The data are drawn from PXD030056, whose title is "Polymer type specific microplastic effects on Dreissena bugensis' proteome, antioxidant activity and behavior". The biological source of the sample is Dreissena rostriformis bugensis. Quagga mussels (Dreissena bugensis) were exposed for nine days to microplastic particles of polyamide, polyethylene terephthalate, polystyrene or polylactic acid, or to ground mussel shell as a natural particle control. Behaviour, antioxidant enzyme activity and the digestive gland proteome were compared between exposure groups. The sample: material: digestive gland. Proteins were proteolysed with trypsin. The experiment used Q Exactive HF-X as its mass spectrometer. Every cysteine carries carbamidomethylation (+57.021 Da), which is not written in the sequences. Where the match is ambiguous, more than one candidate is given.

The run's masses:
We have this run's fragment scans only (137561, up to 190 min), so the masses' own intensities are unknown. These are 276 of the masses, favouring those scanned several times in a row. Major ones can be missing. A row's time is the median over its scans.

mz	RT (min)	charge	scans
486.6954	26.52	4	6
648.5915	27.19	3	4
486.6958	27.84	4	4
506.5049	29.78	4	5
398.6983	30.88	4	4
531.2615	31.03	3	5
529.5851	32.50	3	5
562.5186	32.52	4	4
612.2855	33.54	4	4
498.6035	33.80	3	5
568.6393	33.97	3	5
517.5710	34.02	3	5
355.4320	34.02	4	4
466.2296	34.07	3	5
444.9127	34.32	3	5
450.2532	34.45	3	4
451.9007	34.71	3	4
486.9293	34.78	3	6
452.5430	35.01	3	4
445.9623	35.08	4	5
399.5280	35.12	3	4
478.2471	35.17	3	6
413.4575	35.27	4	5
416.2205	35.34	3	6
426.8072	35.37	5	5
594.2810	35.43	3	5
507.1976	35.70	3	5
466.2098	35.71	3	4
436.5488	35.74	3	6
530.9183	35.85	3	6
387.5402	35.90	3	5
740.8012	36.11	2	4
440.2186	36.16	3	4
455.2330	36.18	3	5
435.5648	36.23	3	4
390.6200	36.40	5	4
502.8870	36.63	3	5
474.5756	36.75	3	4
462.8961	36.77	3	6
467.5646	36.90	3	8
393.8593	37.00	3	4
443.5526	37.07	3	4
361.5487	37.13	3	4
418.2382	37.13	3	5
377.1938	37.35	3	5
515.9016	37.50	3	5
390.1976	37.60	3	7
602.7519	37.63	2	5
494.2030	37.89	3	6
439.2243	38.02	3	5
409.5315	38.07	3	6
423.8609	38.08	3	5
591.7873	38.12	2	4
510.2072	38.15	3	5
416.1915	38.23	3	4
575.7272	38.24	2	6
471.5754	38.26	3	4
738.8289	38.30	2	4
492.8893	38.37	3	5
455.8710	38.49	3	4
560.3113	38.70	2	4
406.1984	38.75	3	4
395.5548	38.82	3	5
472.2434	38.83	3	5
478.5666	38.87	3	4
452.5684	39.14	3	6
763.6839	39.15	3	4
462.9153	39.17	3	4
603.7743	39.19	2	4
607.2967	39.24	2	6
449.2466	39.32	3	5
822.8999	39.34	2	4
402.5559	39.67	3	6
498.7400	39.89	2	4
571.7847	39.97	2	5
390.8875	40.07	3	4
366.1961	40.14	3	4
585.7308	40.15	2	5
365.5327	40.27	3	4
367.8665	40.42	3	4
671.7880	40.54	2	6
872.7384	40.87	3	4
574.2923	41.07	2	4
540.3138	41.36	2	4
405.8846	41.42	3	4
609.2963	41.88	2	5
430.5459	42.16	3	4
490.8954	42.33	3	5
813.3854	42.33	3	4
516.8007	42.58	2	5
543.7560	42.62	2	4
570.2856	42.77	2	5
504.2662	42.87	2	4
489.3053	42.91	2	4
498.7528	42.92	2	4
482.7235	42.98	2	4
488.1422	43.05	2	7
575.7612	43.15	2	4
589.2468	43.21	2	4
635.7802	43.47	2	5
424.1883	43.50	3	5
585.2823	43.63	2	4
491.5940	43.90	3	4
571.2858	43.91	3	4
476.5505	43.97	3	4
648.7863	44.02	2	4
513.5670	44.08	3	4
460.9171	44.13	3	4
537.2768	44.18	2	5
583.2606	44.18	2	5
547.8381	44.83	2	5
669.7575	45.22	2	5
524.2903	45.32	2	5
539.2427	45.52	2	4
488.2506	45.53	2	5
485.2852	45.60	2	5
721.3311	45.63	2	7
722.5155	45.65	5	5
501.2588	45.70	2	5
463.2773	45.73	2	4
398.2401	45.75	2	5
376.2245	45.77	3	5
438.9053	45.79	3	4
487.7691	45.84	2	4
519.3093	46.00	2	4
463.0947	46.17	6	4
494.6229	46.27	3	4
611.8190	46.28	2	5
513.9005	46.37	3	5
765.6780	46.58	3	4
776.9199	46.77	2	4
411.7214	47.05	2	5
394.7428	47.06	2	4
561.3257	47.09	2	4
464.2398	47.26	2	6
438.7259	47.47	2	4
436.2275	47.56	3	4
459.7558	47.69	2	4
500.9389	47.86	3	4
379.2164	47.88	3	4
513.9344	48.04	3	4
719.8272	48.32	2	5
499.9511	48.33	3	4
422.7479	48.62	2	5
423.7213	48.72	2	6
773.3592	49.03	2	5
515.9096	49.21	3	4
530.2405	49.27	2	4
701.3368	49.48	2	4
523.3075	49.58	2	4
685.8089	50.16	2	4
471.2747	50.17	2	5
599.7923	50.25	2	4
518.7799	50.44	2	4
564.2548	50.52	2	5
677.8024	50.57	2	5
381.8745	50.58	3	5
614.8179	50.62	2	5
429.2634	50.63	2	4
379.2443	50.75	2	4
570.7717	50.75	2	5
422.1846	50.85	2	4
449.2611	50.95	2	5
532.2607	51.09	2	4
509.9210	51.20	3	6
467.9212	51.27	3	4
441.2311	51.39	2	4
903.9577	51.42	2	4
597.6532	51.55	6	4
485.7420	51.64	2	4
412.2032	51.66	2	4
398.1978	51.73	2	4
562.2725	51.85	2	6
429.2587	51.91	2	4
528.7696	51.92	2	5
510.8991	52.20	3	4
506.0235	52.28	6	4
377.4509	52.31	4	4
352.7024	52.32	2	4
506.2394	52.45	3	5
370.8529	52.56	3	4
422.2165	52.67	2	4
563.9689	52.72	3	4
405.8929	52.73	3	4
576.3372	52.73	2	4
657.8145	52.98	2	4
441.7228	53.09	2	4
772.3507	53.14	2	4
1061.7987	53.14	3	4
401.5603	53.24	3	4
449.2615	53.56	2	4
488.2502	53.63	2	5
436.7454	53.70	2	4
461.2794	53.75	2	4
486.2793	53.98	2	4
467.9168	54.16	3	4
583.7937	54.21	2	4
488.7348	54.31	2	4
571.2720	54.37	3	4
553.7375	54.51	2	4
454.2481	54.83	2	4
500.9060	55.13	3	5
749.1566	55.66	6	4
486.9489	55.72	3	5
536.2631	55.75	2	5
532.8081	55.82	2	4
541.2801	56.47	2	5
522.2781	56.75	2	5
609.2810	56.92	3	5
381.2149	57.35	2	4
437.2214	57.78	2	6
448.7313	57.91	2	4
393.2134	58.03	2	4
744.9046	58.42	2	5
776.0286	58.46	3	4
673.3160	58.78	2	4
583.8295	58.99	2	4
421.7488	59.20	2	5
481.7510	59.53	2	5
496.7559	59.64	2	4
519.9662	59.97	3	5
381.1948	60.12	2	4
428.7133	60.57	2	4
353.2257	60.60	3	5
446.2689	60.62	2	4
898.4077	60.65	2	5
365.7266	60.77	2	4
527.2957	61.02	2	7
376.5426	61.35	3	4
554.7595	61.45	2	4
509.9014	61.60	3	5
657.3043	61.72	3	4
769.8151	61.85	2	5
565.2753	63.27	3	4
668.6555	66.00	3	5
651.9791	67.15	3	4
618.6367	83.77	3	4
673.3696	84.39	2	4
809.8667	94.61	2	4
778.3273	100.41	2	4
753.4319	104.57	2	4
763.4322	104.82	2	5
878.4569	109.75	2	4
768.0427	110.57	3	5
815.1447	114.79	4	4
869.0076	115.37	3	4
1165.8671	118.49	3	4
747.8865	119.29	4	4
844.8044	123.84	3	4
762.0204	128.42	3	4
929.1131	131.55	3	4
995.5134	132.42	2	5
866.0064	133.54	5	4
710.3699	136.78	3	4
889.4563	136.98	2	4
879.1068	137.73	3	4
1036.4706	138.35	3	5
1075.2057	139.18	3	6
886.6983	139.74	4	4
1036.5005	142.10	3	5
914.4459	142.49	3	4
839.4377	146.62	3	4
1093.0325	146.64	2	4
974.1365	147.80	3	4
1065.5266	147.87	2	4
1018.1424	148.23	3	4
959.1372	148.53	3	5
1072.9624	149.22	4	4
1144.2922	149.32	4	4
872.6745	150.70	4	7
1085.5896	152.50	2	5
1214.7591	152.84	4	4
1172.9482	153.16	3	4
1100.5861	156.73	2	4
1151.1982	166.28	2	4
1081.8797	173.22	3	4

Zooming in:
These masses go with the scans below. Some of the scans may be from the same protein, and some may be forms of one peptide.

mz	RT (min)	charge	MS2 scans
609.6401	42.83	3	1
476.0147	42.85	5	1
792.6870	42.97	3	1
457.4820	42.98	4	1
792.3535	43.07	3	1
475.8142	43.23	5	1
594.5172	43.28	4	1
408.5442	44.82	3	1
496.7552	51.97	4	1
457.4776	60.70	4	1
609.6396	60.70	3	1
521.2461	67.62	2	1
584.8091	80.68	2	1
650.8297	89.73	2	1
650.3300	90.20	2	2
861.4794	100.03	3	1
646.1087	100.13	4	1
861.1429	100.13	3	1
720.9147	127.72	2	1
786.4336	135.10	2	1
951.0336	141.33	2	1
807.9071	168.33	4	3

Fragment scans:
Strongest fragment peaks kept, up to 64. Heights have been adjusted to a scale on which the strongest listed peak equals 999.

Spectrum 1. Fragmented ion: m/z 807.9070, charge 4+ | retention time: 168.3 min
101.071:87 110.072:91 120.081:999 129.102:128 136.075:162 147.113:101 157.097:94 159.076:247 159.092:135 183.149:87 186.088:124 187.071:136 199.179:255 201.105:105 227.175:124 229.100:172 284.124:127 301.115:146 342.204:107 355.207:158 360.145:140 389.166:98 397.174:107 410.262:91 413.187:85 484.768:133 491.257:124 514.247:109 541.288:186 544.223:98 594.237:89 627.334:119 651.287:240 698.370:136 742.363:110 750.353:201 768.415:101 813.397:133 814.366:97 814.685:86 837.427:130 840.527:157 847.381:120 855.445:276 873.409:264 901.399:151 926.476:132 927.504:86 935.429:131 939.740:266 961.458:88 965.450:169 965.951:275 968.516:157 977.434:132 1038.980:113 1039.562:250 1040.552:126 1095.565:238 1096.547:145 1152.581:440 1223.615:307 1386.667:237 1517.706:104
Ranking: {"ILDPDTTVLAIFPSPMMYAGPTEVQWHAK": "very high, 99%"}
Source protein: Uncharacterized protein (DPMN_027140, A0A9D4LU75, Dreissena polymorpha)
What each peak is:
imm. F 120.08
y10 1152.58
y11 1223.62
b8 855.45
y17++ 13C 965.95
y15++ 873.41
a2 199.18
b10 1039.56
y9 1095.57
y12 1386.67
y13-H2O++ 750.35
y4 541.29
internal PM 229.10
y17++ 965.45
imm. Y 136.08
y3 355.21
b9 968.52
imm. W 159.09
b8-H2O 837.43
y1-H2O 129.10
b2 227.18
internal PDTTVL 627.33
y18++ 1038.98
internal PDTTV 514.25
b3 342.20
internal PM-CO 201.11
y13 1517.71
y1 147.11
y6 768.42
internal PSPMM 544.22
imm. H 110.07
internal PMMYA 594.24
imm. Q 101.07
internal PSPM 413.19

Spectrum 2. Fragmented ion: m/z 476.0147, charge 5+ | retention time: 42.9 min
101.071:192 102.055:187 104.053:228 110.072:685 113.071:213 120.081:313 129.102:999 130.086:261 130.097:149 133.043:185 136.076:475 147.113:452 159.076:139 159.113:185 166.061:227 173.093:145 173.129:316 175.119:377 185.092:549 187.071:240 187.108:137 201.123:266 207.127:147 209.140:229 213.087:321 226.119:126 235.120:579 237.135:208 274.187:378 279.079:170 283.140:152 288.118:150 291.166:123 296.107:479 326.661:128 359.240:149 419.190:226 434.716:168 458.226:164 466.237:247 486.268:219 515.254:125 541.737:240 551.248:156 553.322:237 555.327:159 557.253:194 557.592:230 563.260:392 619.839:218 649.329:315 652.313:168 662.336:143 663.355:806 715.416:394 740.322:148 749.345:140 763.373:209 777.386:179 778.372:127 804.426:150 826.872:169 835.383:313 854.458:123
Ranking: {"DPAGMPHPDGNKDLYDHSHGSK at M+1": "high, 90%"}
Source protein: Uncharacterized protein (DPMN_027140, A0A9D4LU75, Dreissena polymorpha)
What each peak is:
y1-H2O 129.10
imm. H 110.07
a2 185.09
imm. Y 136.08
y1 147.11
b2 213.09
y15++ 835.38
y1-NH3 130.09
y15+++ 13C 557.59
imm. M 104.05
y19^5 419.19
y15+++ 557.25
y15-NH3++ 826.87
y6 652.31
y6++ 326.66
internal PAG 226.12
y5 515.25
y3 291.17

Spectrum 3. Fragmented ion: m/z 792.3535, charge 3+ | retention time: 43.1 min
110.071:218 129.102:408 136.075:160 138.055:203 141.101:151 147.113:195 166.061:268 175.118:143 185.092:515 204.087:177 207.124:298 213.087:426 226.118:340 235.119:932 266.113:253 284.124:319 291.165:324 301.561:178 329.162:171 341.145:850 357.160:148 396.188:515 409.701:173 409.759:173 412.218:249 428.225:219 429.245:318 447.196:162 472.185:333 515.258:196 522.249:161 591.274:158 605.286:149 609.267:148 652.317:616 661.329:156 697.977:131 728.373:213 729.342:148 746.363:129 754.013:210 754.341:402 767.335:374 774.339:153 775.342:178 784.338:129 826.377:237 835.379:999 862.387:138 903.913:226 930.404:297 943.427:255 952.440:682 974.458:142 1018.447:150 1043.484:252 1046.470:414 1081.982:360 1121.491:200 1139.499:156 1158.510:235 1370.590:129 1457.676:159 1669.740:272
Ranking: {"DPAGMPHPDGNKDLYDHSHGSK": "very high, 99%"}
Source protein: Uncharacterized protein (DPMN_027140, A0A9D4LU75, Dreissena polymorpha)
What each peak is:
y15++ 835.38
internal PH 235.12
b4 341.15
y17++ 952.44
y6 652.32
a2 185.09
b2 213.09
y19++ 1046.47
y1-H2O 129.10
y21+++ 13C 754.34
y7 767.34
y20++ 1081.98
internal PAG 226.12
b5 472.19
y3 291.17
b3 284.12
internal PH-CO 207.12
y8 930.40
y15 1669.74
y17-H2O++ 943.43
b3-H2O 266.11
y9 1043.48
y15-H2O++ 826.38
y10 1158.51
y16++ 903.91
y4 428.23
imm. H 110.07
y21+++ 754.01
y21-H2O++ 1121.49
y5 515.26
y1 147.11
internal PHPD 447.20
y9++ 522.25
imm. Y 136.08
y13 1457.68
internal PAGMPH 591.27
b12++ 609.27
internal PAGM 357.16
y13++ 729.34
y19+++ 697.98

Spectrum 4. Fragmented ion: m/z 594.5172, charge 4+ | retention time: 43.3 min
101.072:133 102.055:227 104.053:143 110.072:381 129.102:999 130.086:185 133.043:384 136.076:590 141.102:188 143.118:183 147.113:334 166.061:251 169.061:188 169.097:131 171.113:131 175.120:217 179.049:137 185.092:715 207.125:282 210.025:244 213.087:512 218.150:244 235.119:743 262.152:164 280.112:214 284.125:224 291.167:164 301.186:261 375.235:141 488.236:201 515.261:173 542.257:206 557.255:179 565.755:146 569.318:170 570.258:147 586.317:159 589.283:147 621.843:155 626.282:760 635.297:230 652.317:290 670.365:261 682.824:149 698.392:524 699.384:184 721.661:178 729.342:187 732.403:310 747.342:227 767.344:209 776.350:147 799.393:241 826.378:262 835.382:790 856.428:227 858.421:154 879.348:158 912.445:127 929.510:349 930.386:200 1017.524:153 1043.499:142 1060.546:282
Same neutral mass as scan 3, at another charge and at about the same time. Shared peaks include scan 3's y1, y3, y5, y6, y7, y9, y13++ and y15++.
Ranking: {"DPAGMPHPDGNKDLYDHSHGSK": "very high, 99%"}
Source protein: Uncharacterized protein (DPMN_027140, A0A9D4LU75, Dreissena polymorpha)
What each peak is:
y1-H2O 129.10
y15++ 835.38
a2 185.09
imm. Y 136.08
b2 213.09
imm. H 110.07
y1 147.11
y6 652.32
y15-H2O++ 826.38
y17+++ 635.30
b3 284.13
y7 767.34
y13++ 729.34
y1-NH3 130.09
y15+++ 557.26
y20+++ 721.66
y5 515.26
y3 291.17
imm. M 104.05
y9 1043.50

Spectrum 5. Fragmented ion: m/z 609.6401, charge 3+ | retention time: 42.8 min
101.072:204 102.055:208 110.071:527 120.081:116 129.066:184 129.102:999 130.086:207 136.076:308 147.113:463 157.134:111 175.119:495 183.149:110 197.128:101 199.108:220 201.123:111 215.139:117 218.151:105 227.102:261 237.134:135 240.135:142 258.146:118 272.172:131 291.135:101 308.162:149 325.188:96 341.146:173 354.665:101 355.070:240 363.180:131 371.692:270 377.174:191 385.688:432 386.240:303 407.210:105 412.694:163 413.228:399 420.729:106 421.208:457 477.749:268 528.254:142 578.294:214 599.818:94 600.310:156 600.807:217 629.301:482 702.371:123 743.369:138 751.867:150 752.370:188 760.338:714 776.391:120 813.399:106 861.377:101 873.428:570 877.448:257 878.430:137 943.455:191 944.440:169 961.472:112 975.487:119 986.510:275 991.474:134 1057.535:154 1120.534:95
Ranking: {"NPIHNGHALLMTDTHR": "very high, 99%"}
Source protein: Uncharacterized protein (DPMN_027140, A0A9D4LU75, Dreissena polymorpha)
What each peak is:
y6 760.34
y7 873.43
imm. H 110.07
y1 175.12
y5 629.30
b8++ 421.21
b7++ 385.69
y3 413.23
y8 986.51
b9++ 477.75
b7-NH3++ 377.17
b7-H2O 752.37
b8-NH3++ 412.69
y9 1057.54
y13++ 751.87
b3-NH3 308.16
y4 528.25
b3 325.19
b11++ 599.82

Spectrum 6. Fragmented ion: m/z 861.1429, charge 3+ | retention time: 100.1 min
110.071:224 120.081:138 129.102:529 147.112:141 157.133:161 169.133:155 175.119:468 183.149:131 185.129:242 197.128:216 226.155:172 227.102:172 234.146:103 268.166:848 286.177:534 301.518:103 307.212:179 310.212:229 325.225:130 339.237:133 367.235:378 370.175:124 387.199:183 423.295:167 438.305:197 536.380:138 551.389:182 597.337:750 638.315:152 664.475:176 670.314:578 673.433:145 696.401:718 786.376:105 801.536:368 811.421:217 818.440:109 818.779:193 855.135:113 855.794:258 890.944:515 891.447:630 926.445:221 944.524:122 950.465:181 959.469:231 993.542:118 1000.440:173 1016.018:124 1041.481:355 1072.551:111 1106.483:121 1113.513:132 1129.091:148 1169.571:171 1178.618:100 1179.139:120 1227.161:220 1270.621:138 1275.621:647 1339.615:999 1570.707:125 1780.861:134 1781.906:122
Ranking: {"KPVLLLHPLGGWTKDDDVPLPDR": "very high, 99%"}
Source protein: Uncharacterized protein (DPMN_027140, A0A9D4LU75, Dreissena polymorpha)
What each peak is:
internal PLG 268.17
y5 597.34
y6 696.40
y16++ 13C 891.45
y16++ 890.94
y1 175.12
b7 801.54
y9 1041.48
y17++ 959.47
internal PVL 310.21
imm. H 110.07
y8 926.45
y22++ 1227.16
y7 811.42
internal PV 197.13
b4 438.31
y22+++ 13C 818.78
y3 387.20
b5 551.39
y17-H2O++ 950.47
b3-H2O 307.21
b6 664.48
b2 226.16
y10 1169.57
internal PVLL 423.30
internal PV-CO 169.13
y20++ 1129.09
internal PVLLLH 673.43
y11 1270.62
internal PVLLL 536.38
y16 1780.86
b3 325.23
y3-NH3 370.18
y18++ 1016.02
precursor-H2O+++ 855.14
y19++ 1072.55
y22+++ 818.44
y21++ 1178.62

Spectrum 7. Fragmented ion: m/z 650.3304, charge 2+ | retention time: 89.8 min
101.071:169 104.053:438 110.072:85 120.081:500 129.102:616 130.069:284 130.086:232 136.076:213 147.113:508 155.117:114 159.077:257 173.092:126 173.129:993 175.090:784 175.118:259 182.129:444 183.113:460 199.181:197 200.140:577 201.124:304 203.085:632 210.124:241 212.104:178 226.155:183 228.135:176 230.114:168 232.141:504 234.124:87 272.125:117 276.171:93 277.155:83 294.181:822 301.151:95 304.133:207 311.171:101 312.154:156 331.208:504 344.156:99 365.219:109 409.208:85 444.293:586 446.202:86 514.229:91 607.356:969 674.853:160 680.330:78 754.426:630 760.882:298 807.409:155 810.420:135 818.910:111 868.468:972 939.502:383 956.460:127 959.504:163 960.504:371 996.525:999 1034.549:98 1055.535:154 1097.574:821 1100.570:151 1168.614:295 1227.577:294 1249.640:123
Ranking: {"MATGANFYIVGR": "very high, 99%"}
Source protein: Uncharacterized protein (DPMN_027140, A0A9D4LU75, Dreissena polymorpha)
What each peak is:
y9 996.53
y7 868.47
y5 607.36
y10 1097.57
a2 175.09
b2 203.09
y6 754.43
y4 444.29
y3 331.21
y2 232.14
imm. F 120.08
imm. M 104.05
y8 939.50
y11 1168.61
y1 175.12
internal TG 159.08
imm. Y 136.08
b3 304.13
internal ATG-H2O 212.10
internal ATG 230.11
internal AT 173.09
internal TGAN 344.16
internal ATGA 301.15
internal YI 277.16

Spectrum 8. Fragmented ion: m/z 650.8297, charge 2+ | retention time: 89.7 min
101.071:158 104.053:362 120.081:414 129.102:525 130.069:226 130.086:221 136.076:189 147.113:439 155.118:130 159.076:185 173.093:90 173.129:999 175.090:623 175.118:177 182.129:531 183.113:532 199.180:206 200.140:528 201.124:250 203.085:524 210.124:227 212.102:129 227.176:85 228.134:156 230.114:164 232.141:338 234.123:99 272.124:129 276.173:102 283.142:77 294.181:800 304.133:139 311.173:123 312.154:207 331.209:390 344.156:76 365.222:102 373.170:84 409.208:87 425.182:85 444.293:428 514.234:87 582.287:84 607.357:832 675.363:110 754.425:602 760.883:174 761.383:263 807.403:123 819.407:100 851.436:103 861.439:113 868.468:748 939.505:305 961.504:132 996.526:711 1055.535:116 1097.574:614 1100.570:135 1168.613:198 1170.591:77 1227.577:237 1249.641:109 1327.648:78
Ranking: {"MATGANFYIVGR at M+1": "very high, 99%"}
Source protein: Uncharacterized protein (DPMN_027140, A0A9D4LU75, Dreissena polymorpha)
What each peak is:
y5 607.36
y7 868.47
y9 996.53
a2 175.09
y10 1097.57
y6 754.43
b2 203.09
y4 444.29
imm. F 120.08
y3 331.21
imm. M 104.05
y2 232.14
y8 939.51
y11 1168.61
imm. Y 136.08
internal TG 159.08
y1 175.12
internal ATG 230.11
b3 304.13
internal ATG-H2O 212.10
y7-NH3 851.44
internal AT 173.09
internal NFY 425.18
internal TGAN 344.16

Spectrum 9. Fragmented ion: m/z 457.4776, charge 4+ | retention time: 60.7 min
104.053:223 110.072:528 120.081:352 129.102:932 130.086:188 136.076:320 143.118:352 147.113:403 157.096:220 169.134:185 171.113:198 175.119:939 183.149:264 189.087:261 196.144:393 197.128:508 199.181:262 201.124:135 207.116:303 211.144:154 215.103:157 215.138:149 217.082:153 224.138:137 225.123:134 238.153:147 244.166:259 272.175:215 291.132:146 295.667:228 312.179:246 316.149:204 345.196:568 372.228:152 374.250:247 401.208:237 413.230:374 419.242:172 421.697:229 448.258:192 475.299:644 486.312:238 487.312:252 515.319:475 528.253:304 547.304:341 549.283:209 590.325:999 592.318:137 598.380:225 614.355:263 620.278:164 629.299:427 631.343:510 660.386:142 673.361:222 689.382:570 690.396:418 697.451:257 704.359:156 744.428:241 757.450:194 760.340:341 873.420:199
Same neutral mass as scan 5, at another charge, but 18 min later. Shared peaks include that scan's y1, y3, y4, y5, y6 and y7.
Ranking: {"NPIHNGHALLMTDTHR": "high, 90%"}
Source protein: Uncharacterized protein (DPMN_027140, A0A9D4LU75, Dreissena polymorpha)
What each peak is:
y1 175.12
imm. H 110.07
y5 629.30
y3 413.23
y6 760.34
y4 528.25
y3++ 207.12
y2 312.18
imm. M 104.05
y7 873.42

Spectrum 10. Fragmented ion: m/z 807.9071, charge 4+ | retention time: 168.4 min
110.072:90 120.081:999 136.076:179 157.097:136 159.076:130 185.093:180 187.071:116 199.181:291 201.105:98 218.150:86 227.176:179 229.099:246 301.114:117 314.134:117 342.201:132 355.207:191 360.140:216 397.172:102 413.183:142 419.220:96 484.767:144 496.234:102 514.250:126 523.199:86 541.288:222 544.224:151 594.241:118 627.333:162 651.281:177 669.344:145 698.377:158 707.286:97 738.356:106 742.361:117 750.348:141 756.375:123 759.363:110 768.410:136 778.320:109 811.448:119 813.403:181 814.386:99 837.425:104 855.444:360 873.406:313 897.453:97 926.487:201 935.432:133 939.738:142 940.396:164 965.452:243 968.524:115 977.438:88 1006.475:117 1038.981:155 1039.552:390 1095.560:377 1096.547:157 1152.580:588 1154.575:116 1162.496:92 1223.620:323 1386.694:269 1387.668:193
The same precursor as scan 1 and at about the same time. Recurring here: scan 1's y6, y9, y10, y11, y12, y15++, y17++ and y18++.
Ranking: {"ILDPDTTVLAIFPSPMMYAGPTEVQWHAK": "very high, 99%"}
Source protein: Uncharacterized protein (DPMN_027140, A0A9D4LU75, Dreissena polymorpha)
What each peak is:
imm. F 120.08
y10 1152.58
b10 1039.55
y9 1095.56
b8 855.44
y11 1223.62
y15++ 873.41
a2 199.18
y12 1386.69
internal PM 229.10
y17++ 965.45
y4 541.29
internal PMM 360.14
y3 355.21
internal PS 185.09
b2 227.18
imm. Y 136.08
internal PDTTVL 627.33
y18++ 1038.98
internal PSPMM 544.22
y5 669.34
internal PSPM 413.18
y13-H2O++ 750.35
internal PS-CO 157.10
y6 768.41
b3 342.20
internal PDTTV 514.25
b7 756.38
internal PMMYA 594.24
internal PDT 314.13
b9 968.52
y13++ 759.36
b7-H2O 738.36
b8-H2O 837.43
internal PM-CO 201.11
internal PSPMMY 707.29
y7 897.45
imm. H 110.07
internal PMMY 523.20
y2 218.15

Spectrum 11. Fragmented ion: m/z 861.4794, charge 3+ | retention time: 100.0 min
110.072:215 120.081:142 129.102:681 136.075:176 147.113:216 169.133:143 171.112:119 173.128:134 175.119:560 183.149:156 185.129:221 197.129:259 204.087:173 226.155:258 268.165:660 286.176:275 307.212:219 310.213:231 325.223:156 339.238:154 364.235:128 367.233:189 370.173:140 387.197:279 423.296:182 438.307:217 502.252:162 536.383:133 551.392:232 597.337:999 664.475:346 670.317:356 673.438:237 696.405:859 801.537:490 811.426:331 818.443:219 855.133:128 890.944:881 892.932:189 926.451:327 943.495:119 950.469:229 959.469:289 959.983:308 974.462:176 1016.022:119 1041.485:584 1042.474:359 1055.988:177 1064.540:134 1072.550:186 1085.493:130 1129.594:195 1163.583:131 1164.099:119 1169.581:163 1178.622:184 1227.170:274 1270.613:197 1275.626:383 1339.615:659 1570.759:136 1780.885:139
Ranking: {"KPVLLLHPLGGWTKDDDVPLPDR at M+1": "very high, 99%"}
Source protein: Uncharacterized protein (DPMN_027140, A0A9D4LU75, Dreissena polymorpha)
What each peak is:
y5 597.34
y16++ 890.94
y6 696.41
internal PLG 268.17
y9 1041.49
y1 175.12
b7 801.54
b6 664.48
y7 811.43
y8 926.45
y17++ 959.47
y3 387.20
y22++ 1227.17
internal PV 197.13
b2 226.16
internal PVLLLH 673.44
b5 551.39
internal PVL 310.21
y17-H2O++ 950.47
y22+++ 818.44
b3-H2O 307.21
b4 438.31
imm. H 110.07
y11 1270.61
y19++ 1072.55
y21++ 1178.62
internal PVLL 423.30
y10 1169.58
b3 325.22
internal PV-CO 169.13
y3-NH3 370.17
y16 1780.89
y14 1570.76
internal PVLLL 536.38
internal LLH 364.24
precursor-H2O+++ 855.13
internal LG 171.11
y18++ 1016.02
b17++ 943.50

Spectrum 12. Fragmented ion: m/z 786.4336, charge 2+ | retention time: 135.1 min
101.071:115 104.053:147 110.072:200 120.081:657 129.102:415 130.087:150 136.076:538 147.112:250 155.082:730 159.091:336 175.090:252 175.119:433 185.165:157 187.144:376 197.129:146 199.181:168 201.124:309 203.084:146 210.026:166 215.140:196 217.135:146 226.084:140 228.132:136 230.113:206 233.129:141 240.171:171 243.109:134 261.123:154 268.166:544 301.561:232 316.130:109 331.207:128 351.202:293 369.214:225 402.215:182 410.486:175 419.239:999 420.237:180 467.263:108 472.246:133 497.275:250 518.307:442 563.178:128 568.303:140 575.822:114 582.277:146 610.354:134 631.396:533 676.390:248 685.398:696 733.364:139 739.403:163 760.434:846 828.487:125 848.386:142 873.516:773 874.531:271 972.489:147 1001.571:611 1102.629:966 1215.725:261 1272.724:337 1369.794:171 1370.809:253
Ranking: {"MAPGLTQLEIVPFR": "very high, 99%"}
Source protein: Uncharacterized protein (DPMN_027140, A0A9D4LU75, Dreissena polymorpha)
What each peak is:
y3 419.24
y9 1102.63
y6 760.43
y7 873.52
internal PG 155.08
y12++ 685.40
imm. F 120.08
y8 1001.57
internal PGL 268.17
y5 631.40
y4 518.31
y1 175.12
internal LT-CO 187.14
y11 1272.72
y10 1215.73
y12 13C 1370.81
a2 175.09
internal PGLTQ 497.28
y12-H2O++ 676.39
internal PGLT 369.21
internal TQ 230.11
internal LT 215.14
y3-NH3 402.22
y12 1369.79
imm. M 104.05
b2 203.08
internal VP 197.13
internal PGLTQL 610.35
imm. Q 101.07

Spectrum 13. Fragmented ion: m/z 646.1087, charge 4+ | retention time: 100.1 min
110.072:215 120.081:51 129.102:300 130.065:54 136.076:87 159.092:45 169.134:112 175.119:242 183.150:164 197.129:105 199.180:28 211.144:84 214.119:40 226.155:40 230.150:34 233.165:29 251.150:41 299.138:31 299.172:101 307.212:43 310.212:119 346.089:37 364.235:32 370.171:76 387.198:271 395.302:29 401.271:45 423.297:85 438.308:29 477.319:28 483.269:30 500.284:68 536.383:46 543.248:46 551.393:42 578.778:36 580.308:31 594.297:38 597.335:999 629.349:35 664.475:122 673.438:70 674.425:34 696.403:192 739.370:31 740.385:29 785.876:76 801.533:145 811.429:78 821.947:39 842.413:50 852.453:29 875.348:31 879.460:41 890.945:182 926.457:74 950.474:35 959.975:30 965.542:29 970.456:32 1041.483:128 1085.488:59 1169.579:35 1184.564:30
Same neutral mass as scan 6, at another charge and at about the same time. Shared peaks include that scan's y3, y5, y6, y7, y8, y9, y10 and y16++.
Ranking: {"KPVLLLHPLGGWTKDDDVPLPDR": "very high, 99%"}
Source protein: Uncharacterized protein (DPMN_027140, A0A9D4LU75, Dreissena polymorpha)
What each peak is:
y5 597.34
y3 387.20
y1 175.12
imm. H 110.07
y6 696.40
y16++ 890.95
b7 801.53
y9 1041.48
b6 664.48
internal PVL 310.21
internal PV-CO 169.13
internal PV 197.13
y5++ 299.17
internal PVLL 423.30
b4-NH3++ 211.14
y7 811.43
y14++ 785.88
y3-NH3 370.17
y8 926.46
internal PVLLLH 673.44
y4 500.28
y15++ 842.41
internal PVLLL 536.38
imm. W 159.09
b7++ 401.27
b3-H2O 307.21
b5 551.39
internal LH 251.15
b2 226.16
y16+++ 594.30
internal DDD 346.09
b17+++ 629.35
y10 1169.58
y17-H2O++ 950.47
internal TK 230.15
internal LLH 364.24
y5-NH3 580.31
b4 438.31
internal LLLH 477.32

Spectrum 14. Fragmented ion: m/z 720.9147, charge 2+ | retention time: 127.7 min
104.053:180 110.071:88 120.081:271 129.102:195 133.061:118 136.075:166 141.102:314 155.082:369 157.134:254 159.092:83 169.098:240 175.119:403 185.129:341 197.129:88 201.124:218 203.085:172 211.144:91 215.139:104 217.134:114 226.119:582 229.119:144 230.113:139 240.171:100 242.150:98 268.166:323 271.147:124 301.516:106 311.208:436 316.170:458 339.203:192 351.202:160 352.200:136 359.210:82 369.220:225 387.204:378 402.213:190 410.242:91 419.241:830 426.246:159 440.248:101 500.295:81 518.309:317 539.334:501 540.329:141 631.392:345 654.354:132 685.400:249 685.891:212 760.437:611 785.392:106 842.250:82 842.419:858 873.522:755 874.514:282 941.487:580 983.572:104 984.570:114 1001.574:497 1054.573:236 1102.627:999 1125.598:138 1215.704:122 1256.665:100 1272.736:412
Relative to scan 12, the neutral mass is about 131.04 Da lighter. The peaks in common include scan 12's y5, y6, y7, y8, y9, y10, y11 and y12++.
Ranking: {"APGLTQLEIVPFR": "very high, 99%"}
Source protein: Uncharacterized protein (DPMN_027140, A0A9D4LU75, Dreissena polymorpha)
What each peak is:
y9 1102.63
y3 419.24
y7 873.52
y6 760.44
b3 226.12
y8 1001.57
a4 311.21
y11 1272.74
y1 175.12
internal PG 155.08
y5 631.39
internal PGL 268.17
y4 518.31
a2 141.10
imm. F 120.08
y12++ 685.40
b2 169.10
b4 339.20
y3-NH3 402.21
internal TQ 230.11
y10 1215.70
y8-H2O 13C 984.57
internal LT 215.14
y8-H2O 983.57
b5 440.25
internal QL 242.15
internal VP 197.13

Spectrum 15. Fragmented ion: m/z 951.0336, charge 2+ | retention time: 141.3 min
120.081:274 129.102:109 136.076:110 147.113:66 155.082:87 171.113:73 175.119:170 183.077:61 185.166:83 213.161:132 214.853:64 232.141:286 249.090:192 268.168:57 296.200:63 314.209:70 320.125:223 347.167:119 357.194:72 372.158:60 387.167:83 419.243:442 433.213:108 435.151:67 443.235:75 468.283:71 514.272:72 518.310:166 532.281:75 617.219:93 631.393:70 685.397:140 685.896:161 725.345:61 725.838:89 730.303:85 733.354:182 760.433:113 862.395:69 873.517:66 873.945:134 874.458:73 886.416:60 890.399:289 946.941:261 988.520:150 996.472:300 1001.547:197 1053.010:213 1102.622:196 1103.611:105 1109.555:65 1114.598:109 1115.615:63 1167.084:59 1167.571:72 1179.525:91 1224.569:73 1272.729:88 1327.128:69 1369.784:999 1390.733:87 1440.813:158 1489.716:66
Compared with scan 12, the neutral mass is about 329.20 Da heavier. Shared peaks include that scan's y4, y5, y6, y7, y9, y11, y12 and y12++. Moved by the same mass: that scan's b2 to 532.28 (b5 here).
Ranking: {"VLTM[Oxidation]APGLTQLEIVPFR": "very high, 99%"}
Source protein: Uncharacterized protein (DPMN_027140, A0A9D4LU75, Dreissena polymorpha)
What each peak is:
y12 1369.78
y3 419.24
imm. F 120.08
internal TM[Oxidation]A 320.13
y9 1102.62
y1 175.12
y4 518.31
y12++ 13C 685.90
y13 1440.81
y12++ 685.40
b2 213.16
y6 760.43
internal LTM[Oxidation]A 433.21
y11 1272.73
a2 185.17
b4-H2O 443.24
b5 532.28
b5-H2O 514.27
b5-CH4SO 468.28
b3 314.21
y5 631.39
y7 873.52
b3-H2O 296.20
internal PGL 268.17

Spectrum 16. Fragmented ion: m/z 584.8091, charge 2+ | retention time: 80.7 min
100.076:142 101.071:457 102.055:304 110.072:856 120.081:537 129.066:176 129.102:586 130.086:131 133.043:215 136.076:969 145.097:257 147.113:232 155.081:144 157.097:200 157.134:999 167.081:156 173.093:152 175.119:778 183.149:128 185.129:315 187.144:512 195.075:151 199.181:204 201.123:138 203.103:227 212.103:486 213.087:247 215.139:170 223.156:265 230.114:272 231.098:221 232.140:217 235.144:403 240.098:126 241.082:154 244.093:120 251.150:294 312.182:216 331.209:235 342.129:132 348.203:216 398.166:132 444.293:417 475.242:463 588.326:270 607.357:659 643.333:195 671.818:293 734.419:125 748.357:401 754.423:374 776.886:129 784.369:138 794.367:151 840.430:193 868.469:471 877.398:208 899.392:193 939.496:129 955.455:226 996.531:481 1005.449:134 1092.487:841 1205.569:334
Compared with scan 7, this peptide measures about 131.04 Da lighter. Recurring here: scan 7's y2, y3, y4, y5, y6, y7, y8 and y9. Shifted by that mass: scan 7's b3 to 173.09 (b2 here).
Ranking: {"ATGANFYIVGR": "very high, 99%"}
Source protein: Uncharacterized protein (DPMN_027140, A0A9D4LU75, Dreissena polymorpha)
What each peak is:
imm. Y 136.08
y1 175.12
y5 607.36
imm. F 120.08
b3-H2O 212.10
y9 996.53
y7 868.47
y4 444.29
y6 754.42
b3 230.11
a2 145.10
y3 331.21
y2 232.14
b2 173.09
b2-H2O 155.08
b5-NH3 398.17
y8 939.50

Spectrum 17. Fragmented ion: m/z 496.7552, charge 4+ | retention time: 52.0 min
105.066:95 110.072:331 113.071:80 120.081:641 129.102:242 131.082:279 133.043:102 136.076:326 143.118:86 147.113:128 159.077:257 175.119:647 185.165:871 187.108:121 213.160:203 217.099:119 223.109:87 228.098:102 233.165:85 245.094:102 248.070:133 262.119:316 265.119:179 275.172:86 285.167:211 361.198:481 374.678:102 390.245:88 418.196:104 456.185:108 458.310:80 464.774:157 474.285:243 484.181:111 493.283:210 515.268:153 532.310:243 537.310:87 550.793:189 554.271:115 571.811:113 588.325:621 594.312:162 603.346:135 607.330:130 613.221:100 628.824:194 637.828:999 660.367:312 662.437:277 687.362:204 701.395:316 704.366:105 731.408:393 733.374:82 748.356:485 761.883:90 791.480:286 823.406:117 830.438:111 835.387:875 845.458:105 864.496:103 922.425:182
Ranking: {"NPIHN[Deamidated]GHALLMTDTHRR": "high, 85%", "another sequence or form": "very low, 15%"}
Source protein: Uncharacterized protein (DPMN_027140, A0A9D4LU75, Dreissena polymorpha)
What each peak is:
y1 175.12
imm. H 110.07
y4++ 285.17
y8++ 515.27
y10++ 607.33
y9++ 571.81
y12++ 704.37
y13++ 761.88

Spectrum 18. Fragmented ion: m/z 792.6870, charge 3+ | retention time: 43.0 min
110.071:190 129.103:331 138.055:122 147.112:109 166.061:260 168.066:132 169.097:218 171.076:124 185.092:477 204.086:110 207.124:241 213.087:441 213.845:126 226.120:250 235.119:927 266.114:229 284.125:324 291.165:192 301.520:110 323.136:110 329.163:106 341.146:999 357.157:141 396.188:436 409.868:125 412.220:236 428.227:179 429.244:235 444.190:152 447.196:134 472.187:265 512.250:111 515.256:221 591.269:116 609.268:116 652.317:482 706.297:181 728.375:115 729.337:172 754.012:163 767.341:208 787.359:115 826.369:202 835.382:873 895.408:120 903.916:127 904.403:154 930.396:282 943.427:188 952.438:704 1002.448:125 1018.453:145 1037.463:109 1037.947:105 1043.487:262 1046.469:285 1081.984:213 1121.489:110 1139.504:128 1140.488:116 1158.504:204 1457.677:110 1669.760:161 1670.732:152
Ranking: {"DPAGMPHPDGNKDLYDHSHGSK at M+1": "very high, 99%"}
Source protein: Uncharacterized protein (DPMN_027140, A0A9D4LU75, Dreissena polymorpha)
What each peak is:
b4 341.15
internal PH 235.12
y15++ 835.38
y17++ 952.44
y6 652.32
a2 185.09
b2 213.09
y1-H2O 129.10
b3 284.13
y19++ 1046.47
y8 930.40
b5 472.19
y9 1043.49
internal PAG 226.12
internal PH-CO 207.12
b3-H2O 266.11
y5 515.26
internal PA 169.10
y20++ 1081.98
y7 767.34
y10 1158.50
y15-H2O++ 826.37
y3 291.17
imm. H 110.07
y17-H2O++ 943.43
b7 706.30
y4 428.23
y13++ 729.34
y21+++ 754.01
y15 1669.76
a5 444.19
internal PAGM 357.16
internal PHPD 447.20
y16++ 903.92
y16-NH3++ 895.41
b12++ 609.27
y10-H2O 1140.49
internal PAGMPH 591.27
internal PDGNK 512.25
y21-H2O++ 1121.49
b4-H2O 323.14
y13 1457.68
y19-H2O++ 1037.46
y1 147.11
y19-NH3++ 1037.95

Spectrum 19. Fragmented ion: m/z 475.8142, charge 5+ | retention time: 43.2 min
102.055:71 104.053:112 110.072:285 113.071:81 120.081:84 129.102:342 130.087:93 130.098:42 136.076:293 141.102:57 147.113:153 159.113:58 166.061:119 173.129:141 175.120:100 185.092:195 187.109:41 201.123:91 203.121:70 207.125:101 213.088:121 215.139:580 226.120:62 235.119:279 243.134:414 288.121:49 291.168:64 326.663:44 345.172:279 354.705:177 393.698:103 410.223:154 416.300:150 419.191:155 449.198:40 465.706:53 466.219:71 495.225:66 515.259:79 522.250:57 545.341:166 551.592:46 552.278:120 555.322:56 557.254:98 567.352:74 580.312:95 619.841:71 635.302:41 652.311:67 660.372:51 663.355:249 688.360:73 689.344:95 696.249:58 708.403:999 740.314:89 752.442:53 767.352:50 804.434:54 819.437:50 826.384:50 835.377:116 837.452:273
Same neutral mass as scan 3, in a different charge state and at about the same time. Shared peaks include that scan's b2, y1, y3, y5, y6, y7, y9++ and y15++.
Ranking: {"DPAGMPHPDGNKDLYDHSHGSK": "high, 90%"}
Source protein: Uncharacterized protein (DPMN_027140, A0A9D4LU75, Dreissena polymorpha)
What each peak is:
y1-H2O 129.10
imm. Y 136.08
imm. H 110.07
a2 185.09
y19^5 419.19
y1 147.11
b2 213.09
y15++ 835.38
imm. M 104.05
y15+++ 557.25
y1-NH3 130.09
y5 515.26
y6 652.31
y3 291.17
internal PAG 226.12
y9++ 522.25
y8++ 465.71
y15-H2O++ 826.38
y7 767.35
y6++ 326.66
y17+++ 635.30

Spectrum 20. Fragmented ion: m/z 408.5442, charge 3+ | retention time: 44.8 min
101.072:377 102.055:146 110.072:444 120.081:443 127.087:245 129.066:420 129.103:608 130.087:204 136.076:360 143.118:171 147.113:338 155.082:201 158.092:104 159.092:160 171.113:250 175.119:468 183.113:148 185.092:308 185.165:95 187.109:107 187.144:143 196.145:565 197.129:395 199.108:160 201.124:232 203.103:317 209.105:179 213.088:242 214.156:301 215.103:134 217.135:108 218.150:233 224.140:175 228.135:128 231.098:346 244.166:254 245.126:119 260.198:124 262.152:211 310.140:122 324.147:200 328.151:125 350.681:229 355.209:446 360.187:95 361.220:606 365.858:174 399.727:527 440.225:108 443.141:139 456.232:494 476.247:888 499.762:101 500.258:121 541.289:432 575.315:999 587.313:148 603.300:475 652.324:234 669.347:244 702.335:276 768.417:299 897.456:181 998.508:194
Relative to scan 1, the neutral mass is about 2004.99 Da lighter. Recurring here: scan 1's y1, y3, y4 and y6.
Ranking: {"AGPTEVQWHAK": "very high, 99%"}
Source protein: Uncharacterized protein (DPMN_027140, A0A9D4LU75, Dreissena polymorpha)
What each peak is:
y1-H2O 129.10
y3 355.21
imm. H 110.07
y4 541.29
b2 129.07
a2 101.07
y1 147.11
y6 768.42
y5 669.35
y5-NH3 652.32
y2 218.15
y2-NH3 201.12
y1-NH3 130.09
y8 998.51
y7 897.46
y9+++ 365.86
imm. W 159.09
imm. E 102.06
internal PTE 328.15
internal PTE-H2O 310.14
y7-H2O++ 440.23
y8++ 499.76

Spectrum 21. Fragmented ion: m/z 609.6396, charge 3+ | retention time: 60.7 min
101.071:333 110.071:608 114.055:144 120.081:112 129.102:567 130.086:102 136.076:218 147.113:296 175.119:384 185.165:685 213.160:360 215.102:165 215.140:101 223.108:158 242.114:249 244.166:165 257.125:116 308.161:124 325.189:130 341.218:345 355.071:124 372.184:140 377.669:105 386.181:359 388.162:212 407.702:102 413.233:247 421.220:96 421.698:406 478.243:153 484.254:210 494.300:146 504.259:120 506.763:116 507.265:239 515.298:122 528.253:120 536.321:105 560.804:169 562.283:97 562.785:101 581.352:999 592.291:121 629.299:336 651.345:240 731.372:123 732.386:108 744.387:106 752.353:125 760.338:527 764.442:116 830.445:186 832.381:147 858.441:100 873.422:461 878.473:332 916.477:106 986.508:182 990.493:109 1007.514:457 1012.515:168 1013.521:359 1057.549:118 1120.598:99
The same precursor as scan 5, but 18 min later. The peaks in common include that scan's b3, y1, y4, y5, y6, y7, y8 and y9.
Ranking: {"NPIHNGHALLMTDTHR": "very high, 99%"}
Source protein: Uncharacterized protein (DPMN_027140, A0A9D4LU75, Dreissena polymorpha)
What each peak is:
imm. H 110.07
y6 760.34
y7 873.42
y1 175.12
y5 629.30
y8 986.51
b3 325.19
b7-H2O 752.35
b3-NH3 308.16
y4 528.25
y9 1057.55

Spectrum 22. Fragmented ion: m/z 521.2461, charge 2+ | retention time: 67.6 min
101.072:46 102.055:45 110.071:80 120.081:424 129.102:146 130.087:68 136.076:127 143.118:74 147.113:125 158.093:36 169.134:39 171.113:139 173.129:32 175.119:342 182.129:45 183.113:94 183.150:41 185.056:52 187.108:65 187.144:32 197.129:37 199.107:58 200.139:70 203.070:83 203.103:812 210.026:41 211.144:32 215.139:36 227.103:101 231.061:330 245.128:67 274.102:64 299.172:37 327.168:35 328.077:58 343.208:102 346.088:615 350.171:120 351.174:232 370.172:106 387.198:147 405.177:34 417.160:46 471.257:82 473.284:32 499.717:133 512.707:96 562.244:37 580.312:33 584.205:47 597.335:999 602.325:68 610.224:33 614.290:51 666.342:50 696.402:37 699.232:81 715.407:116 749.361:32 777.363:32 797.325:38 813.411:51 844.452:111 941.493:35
Relative to scan 13, this peptide measures about 1539.93 Da lighter. The peaks in common include scan 13's y1, y3, y5, y5++ and y6.
Ranking: {"DDDVPLPDR": "very high, 99%"}
Source protein: Uncharacterized protein (DPMN_027140, A0A9D4LU75, Dreissena polymorpha)
What each peak is:
y5 597.34
b3 346.09
y1 175.12
b2 231.06
y3 387.20
y3-NH3 370.17
b3-H2O 328.08
y5++ 299.17
y6 696.40
y1-NH3 158.09
y5-NH3 580.31

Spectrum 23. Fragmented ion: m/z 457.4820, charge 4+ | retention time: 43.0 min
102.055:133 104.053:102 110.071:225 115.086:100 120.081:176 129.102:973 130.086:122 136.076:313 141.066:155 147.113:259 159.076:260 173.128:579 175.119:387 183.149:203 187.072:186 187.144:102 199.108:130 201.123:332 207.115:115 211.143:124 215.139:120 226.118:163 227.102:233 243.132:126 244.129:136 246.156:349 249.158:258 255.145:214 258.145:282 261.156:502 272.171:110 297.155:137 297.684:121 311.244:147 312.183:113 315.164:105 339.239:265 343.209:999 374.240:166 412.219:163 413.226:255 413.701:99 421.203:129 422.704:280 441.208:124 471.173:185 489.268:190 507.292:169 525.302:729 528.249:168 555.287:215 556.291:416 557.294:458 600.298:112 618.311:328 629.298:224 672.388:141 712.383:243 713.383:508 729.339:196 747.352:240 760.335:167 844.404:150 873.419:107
The same neutral mass as scan 5, at another charge and at about the same time. Recurring here: scan 5's b8++, y1, y3, y4, y5, y6 and y7.
Ranking: {"NPIHNGHALLMTDTHR": "high, 90%"}
Source protein: Uncharacterized protein (DPMN_027140, A0A9D4LU75, Dreissena polymorpha)
What each peak is:
y1 175.12
y3 413.23
imm. H 110.07
y5 629.30
y4 528.25
y6 760.34
b8++ 421.20
y3++ 207.12
y7 873.42
imm. M 104.05

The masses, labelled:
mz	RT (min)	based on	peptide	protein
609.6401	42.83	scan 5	NPIHNGHALLMTDTHR	Uncharacterized protein (A0A9D4LU75)
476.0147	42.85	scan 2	DPAGMPHPDGNKDLYDHSHGSK at M+1	Uncharacterized protein (A0A9D4LU75)
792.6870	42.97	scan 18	DPAGMPHPDGNKDLYDHSHGSK at M+1	Uncharacterized protein (A0A9D4LU75)
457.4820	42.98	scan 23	NPIHNGHALLMTDTHR	Uncharacterized protein (A0A9D4LU75)
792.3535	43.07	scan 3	DPAGMPHPDGNKDLYDHSHGSK	Uncharacterized protein (A0A9D4LU75)
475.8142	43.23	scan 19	DPAGMPHPDGNKDLYDHSHGSK	Uncharacterized protein (A0A9D4LU75)
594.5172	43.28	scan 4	DPAGMPHPDGNKDLYDHSHGSK	Uncharacterized protein (A0A9D4LU75)
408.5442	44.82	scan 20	AGPTEVQWHAK	Uncharacterized protein (A0A9D4LU75)
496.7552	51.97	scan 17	NPIHN[Deamidated]GHALLMTDTHRR	Uncharacterized protein (A0A9D4LU75)
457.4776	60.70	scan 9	NPIHNGHALLMTDTHR	Uncharacterized protein (A0A9D4LU75)
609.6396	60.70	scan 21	NPIHNGHALLMTDTHR	Uncharacterized protein (A0A9D4LU75)
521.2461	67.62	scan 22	DDDVPLPDR	Uncharacterized protein (A0A9D4LU75)
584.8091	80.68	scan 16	ATGANFYIVGR	Uncharacterized protein (A0A9D4LU75)
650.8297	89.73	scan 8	MATGANFYIVGR at M+1	Uncharacterized protein (A0A9D4LU75)
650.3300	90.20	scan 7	MATGANFYIVGR	Uncharacterized protein (A0A9D4LU75)
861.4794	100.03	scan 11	KPVLLLHPLGGWTKDDDVPLPDR at M+1	Uncharacterized protein (A0A9D4LU75)
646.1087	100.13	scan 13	KPVLLLHPLGGWTKDDDVPLPDR	Uncharacterized protein (A0A9D4LU75)
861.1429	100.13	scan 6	KPVLLLHPLGGWTKDDDVPLPDR	Uncharacterized protein (A0A9D4LU75)
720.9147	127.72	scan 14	APGLTQLEIVPFR	Uncharacterized protein (A0A9D4LU75)
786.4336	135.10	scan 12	MAPGLTQLEIVPFR	Uncharacterized protein (A0A9D4LU75)
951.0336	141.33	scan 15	VLTM[Oxidation]APGLTQLEIVPFR	Uncharacterized protein (A0A9D4LU75)
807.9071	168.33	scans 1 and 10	ILDPDTTVLAIFPSPMMYAGPTEVQWHAK	Uncharacterized protein (A0A9D4LU75)

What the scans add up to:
- Scans 1, 2, 3, 4, 5, 6, 7, 8, 9, 10, 11, 12, 13, 14, 15, 16, 17, 18, 19, 20, 21, 22 and 23: 12 peptides of Uncharacterized protein (DPMN_027140, A0A9D4LU75, Dreissena polymorpha). These scans cover residues 405-421, 429-451, 463-491 and 494-544 of its 607 residues.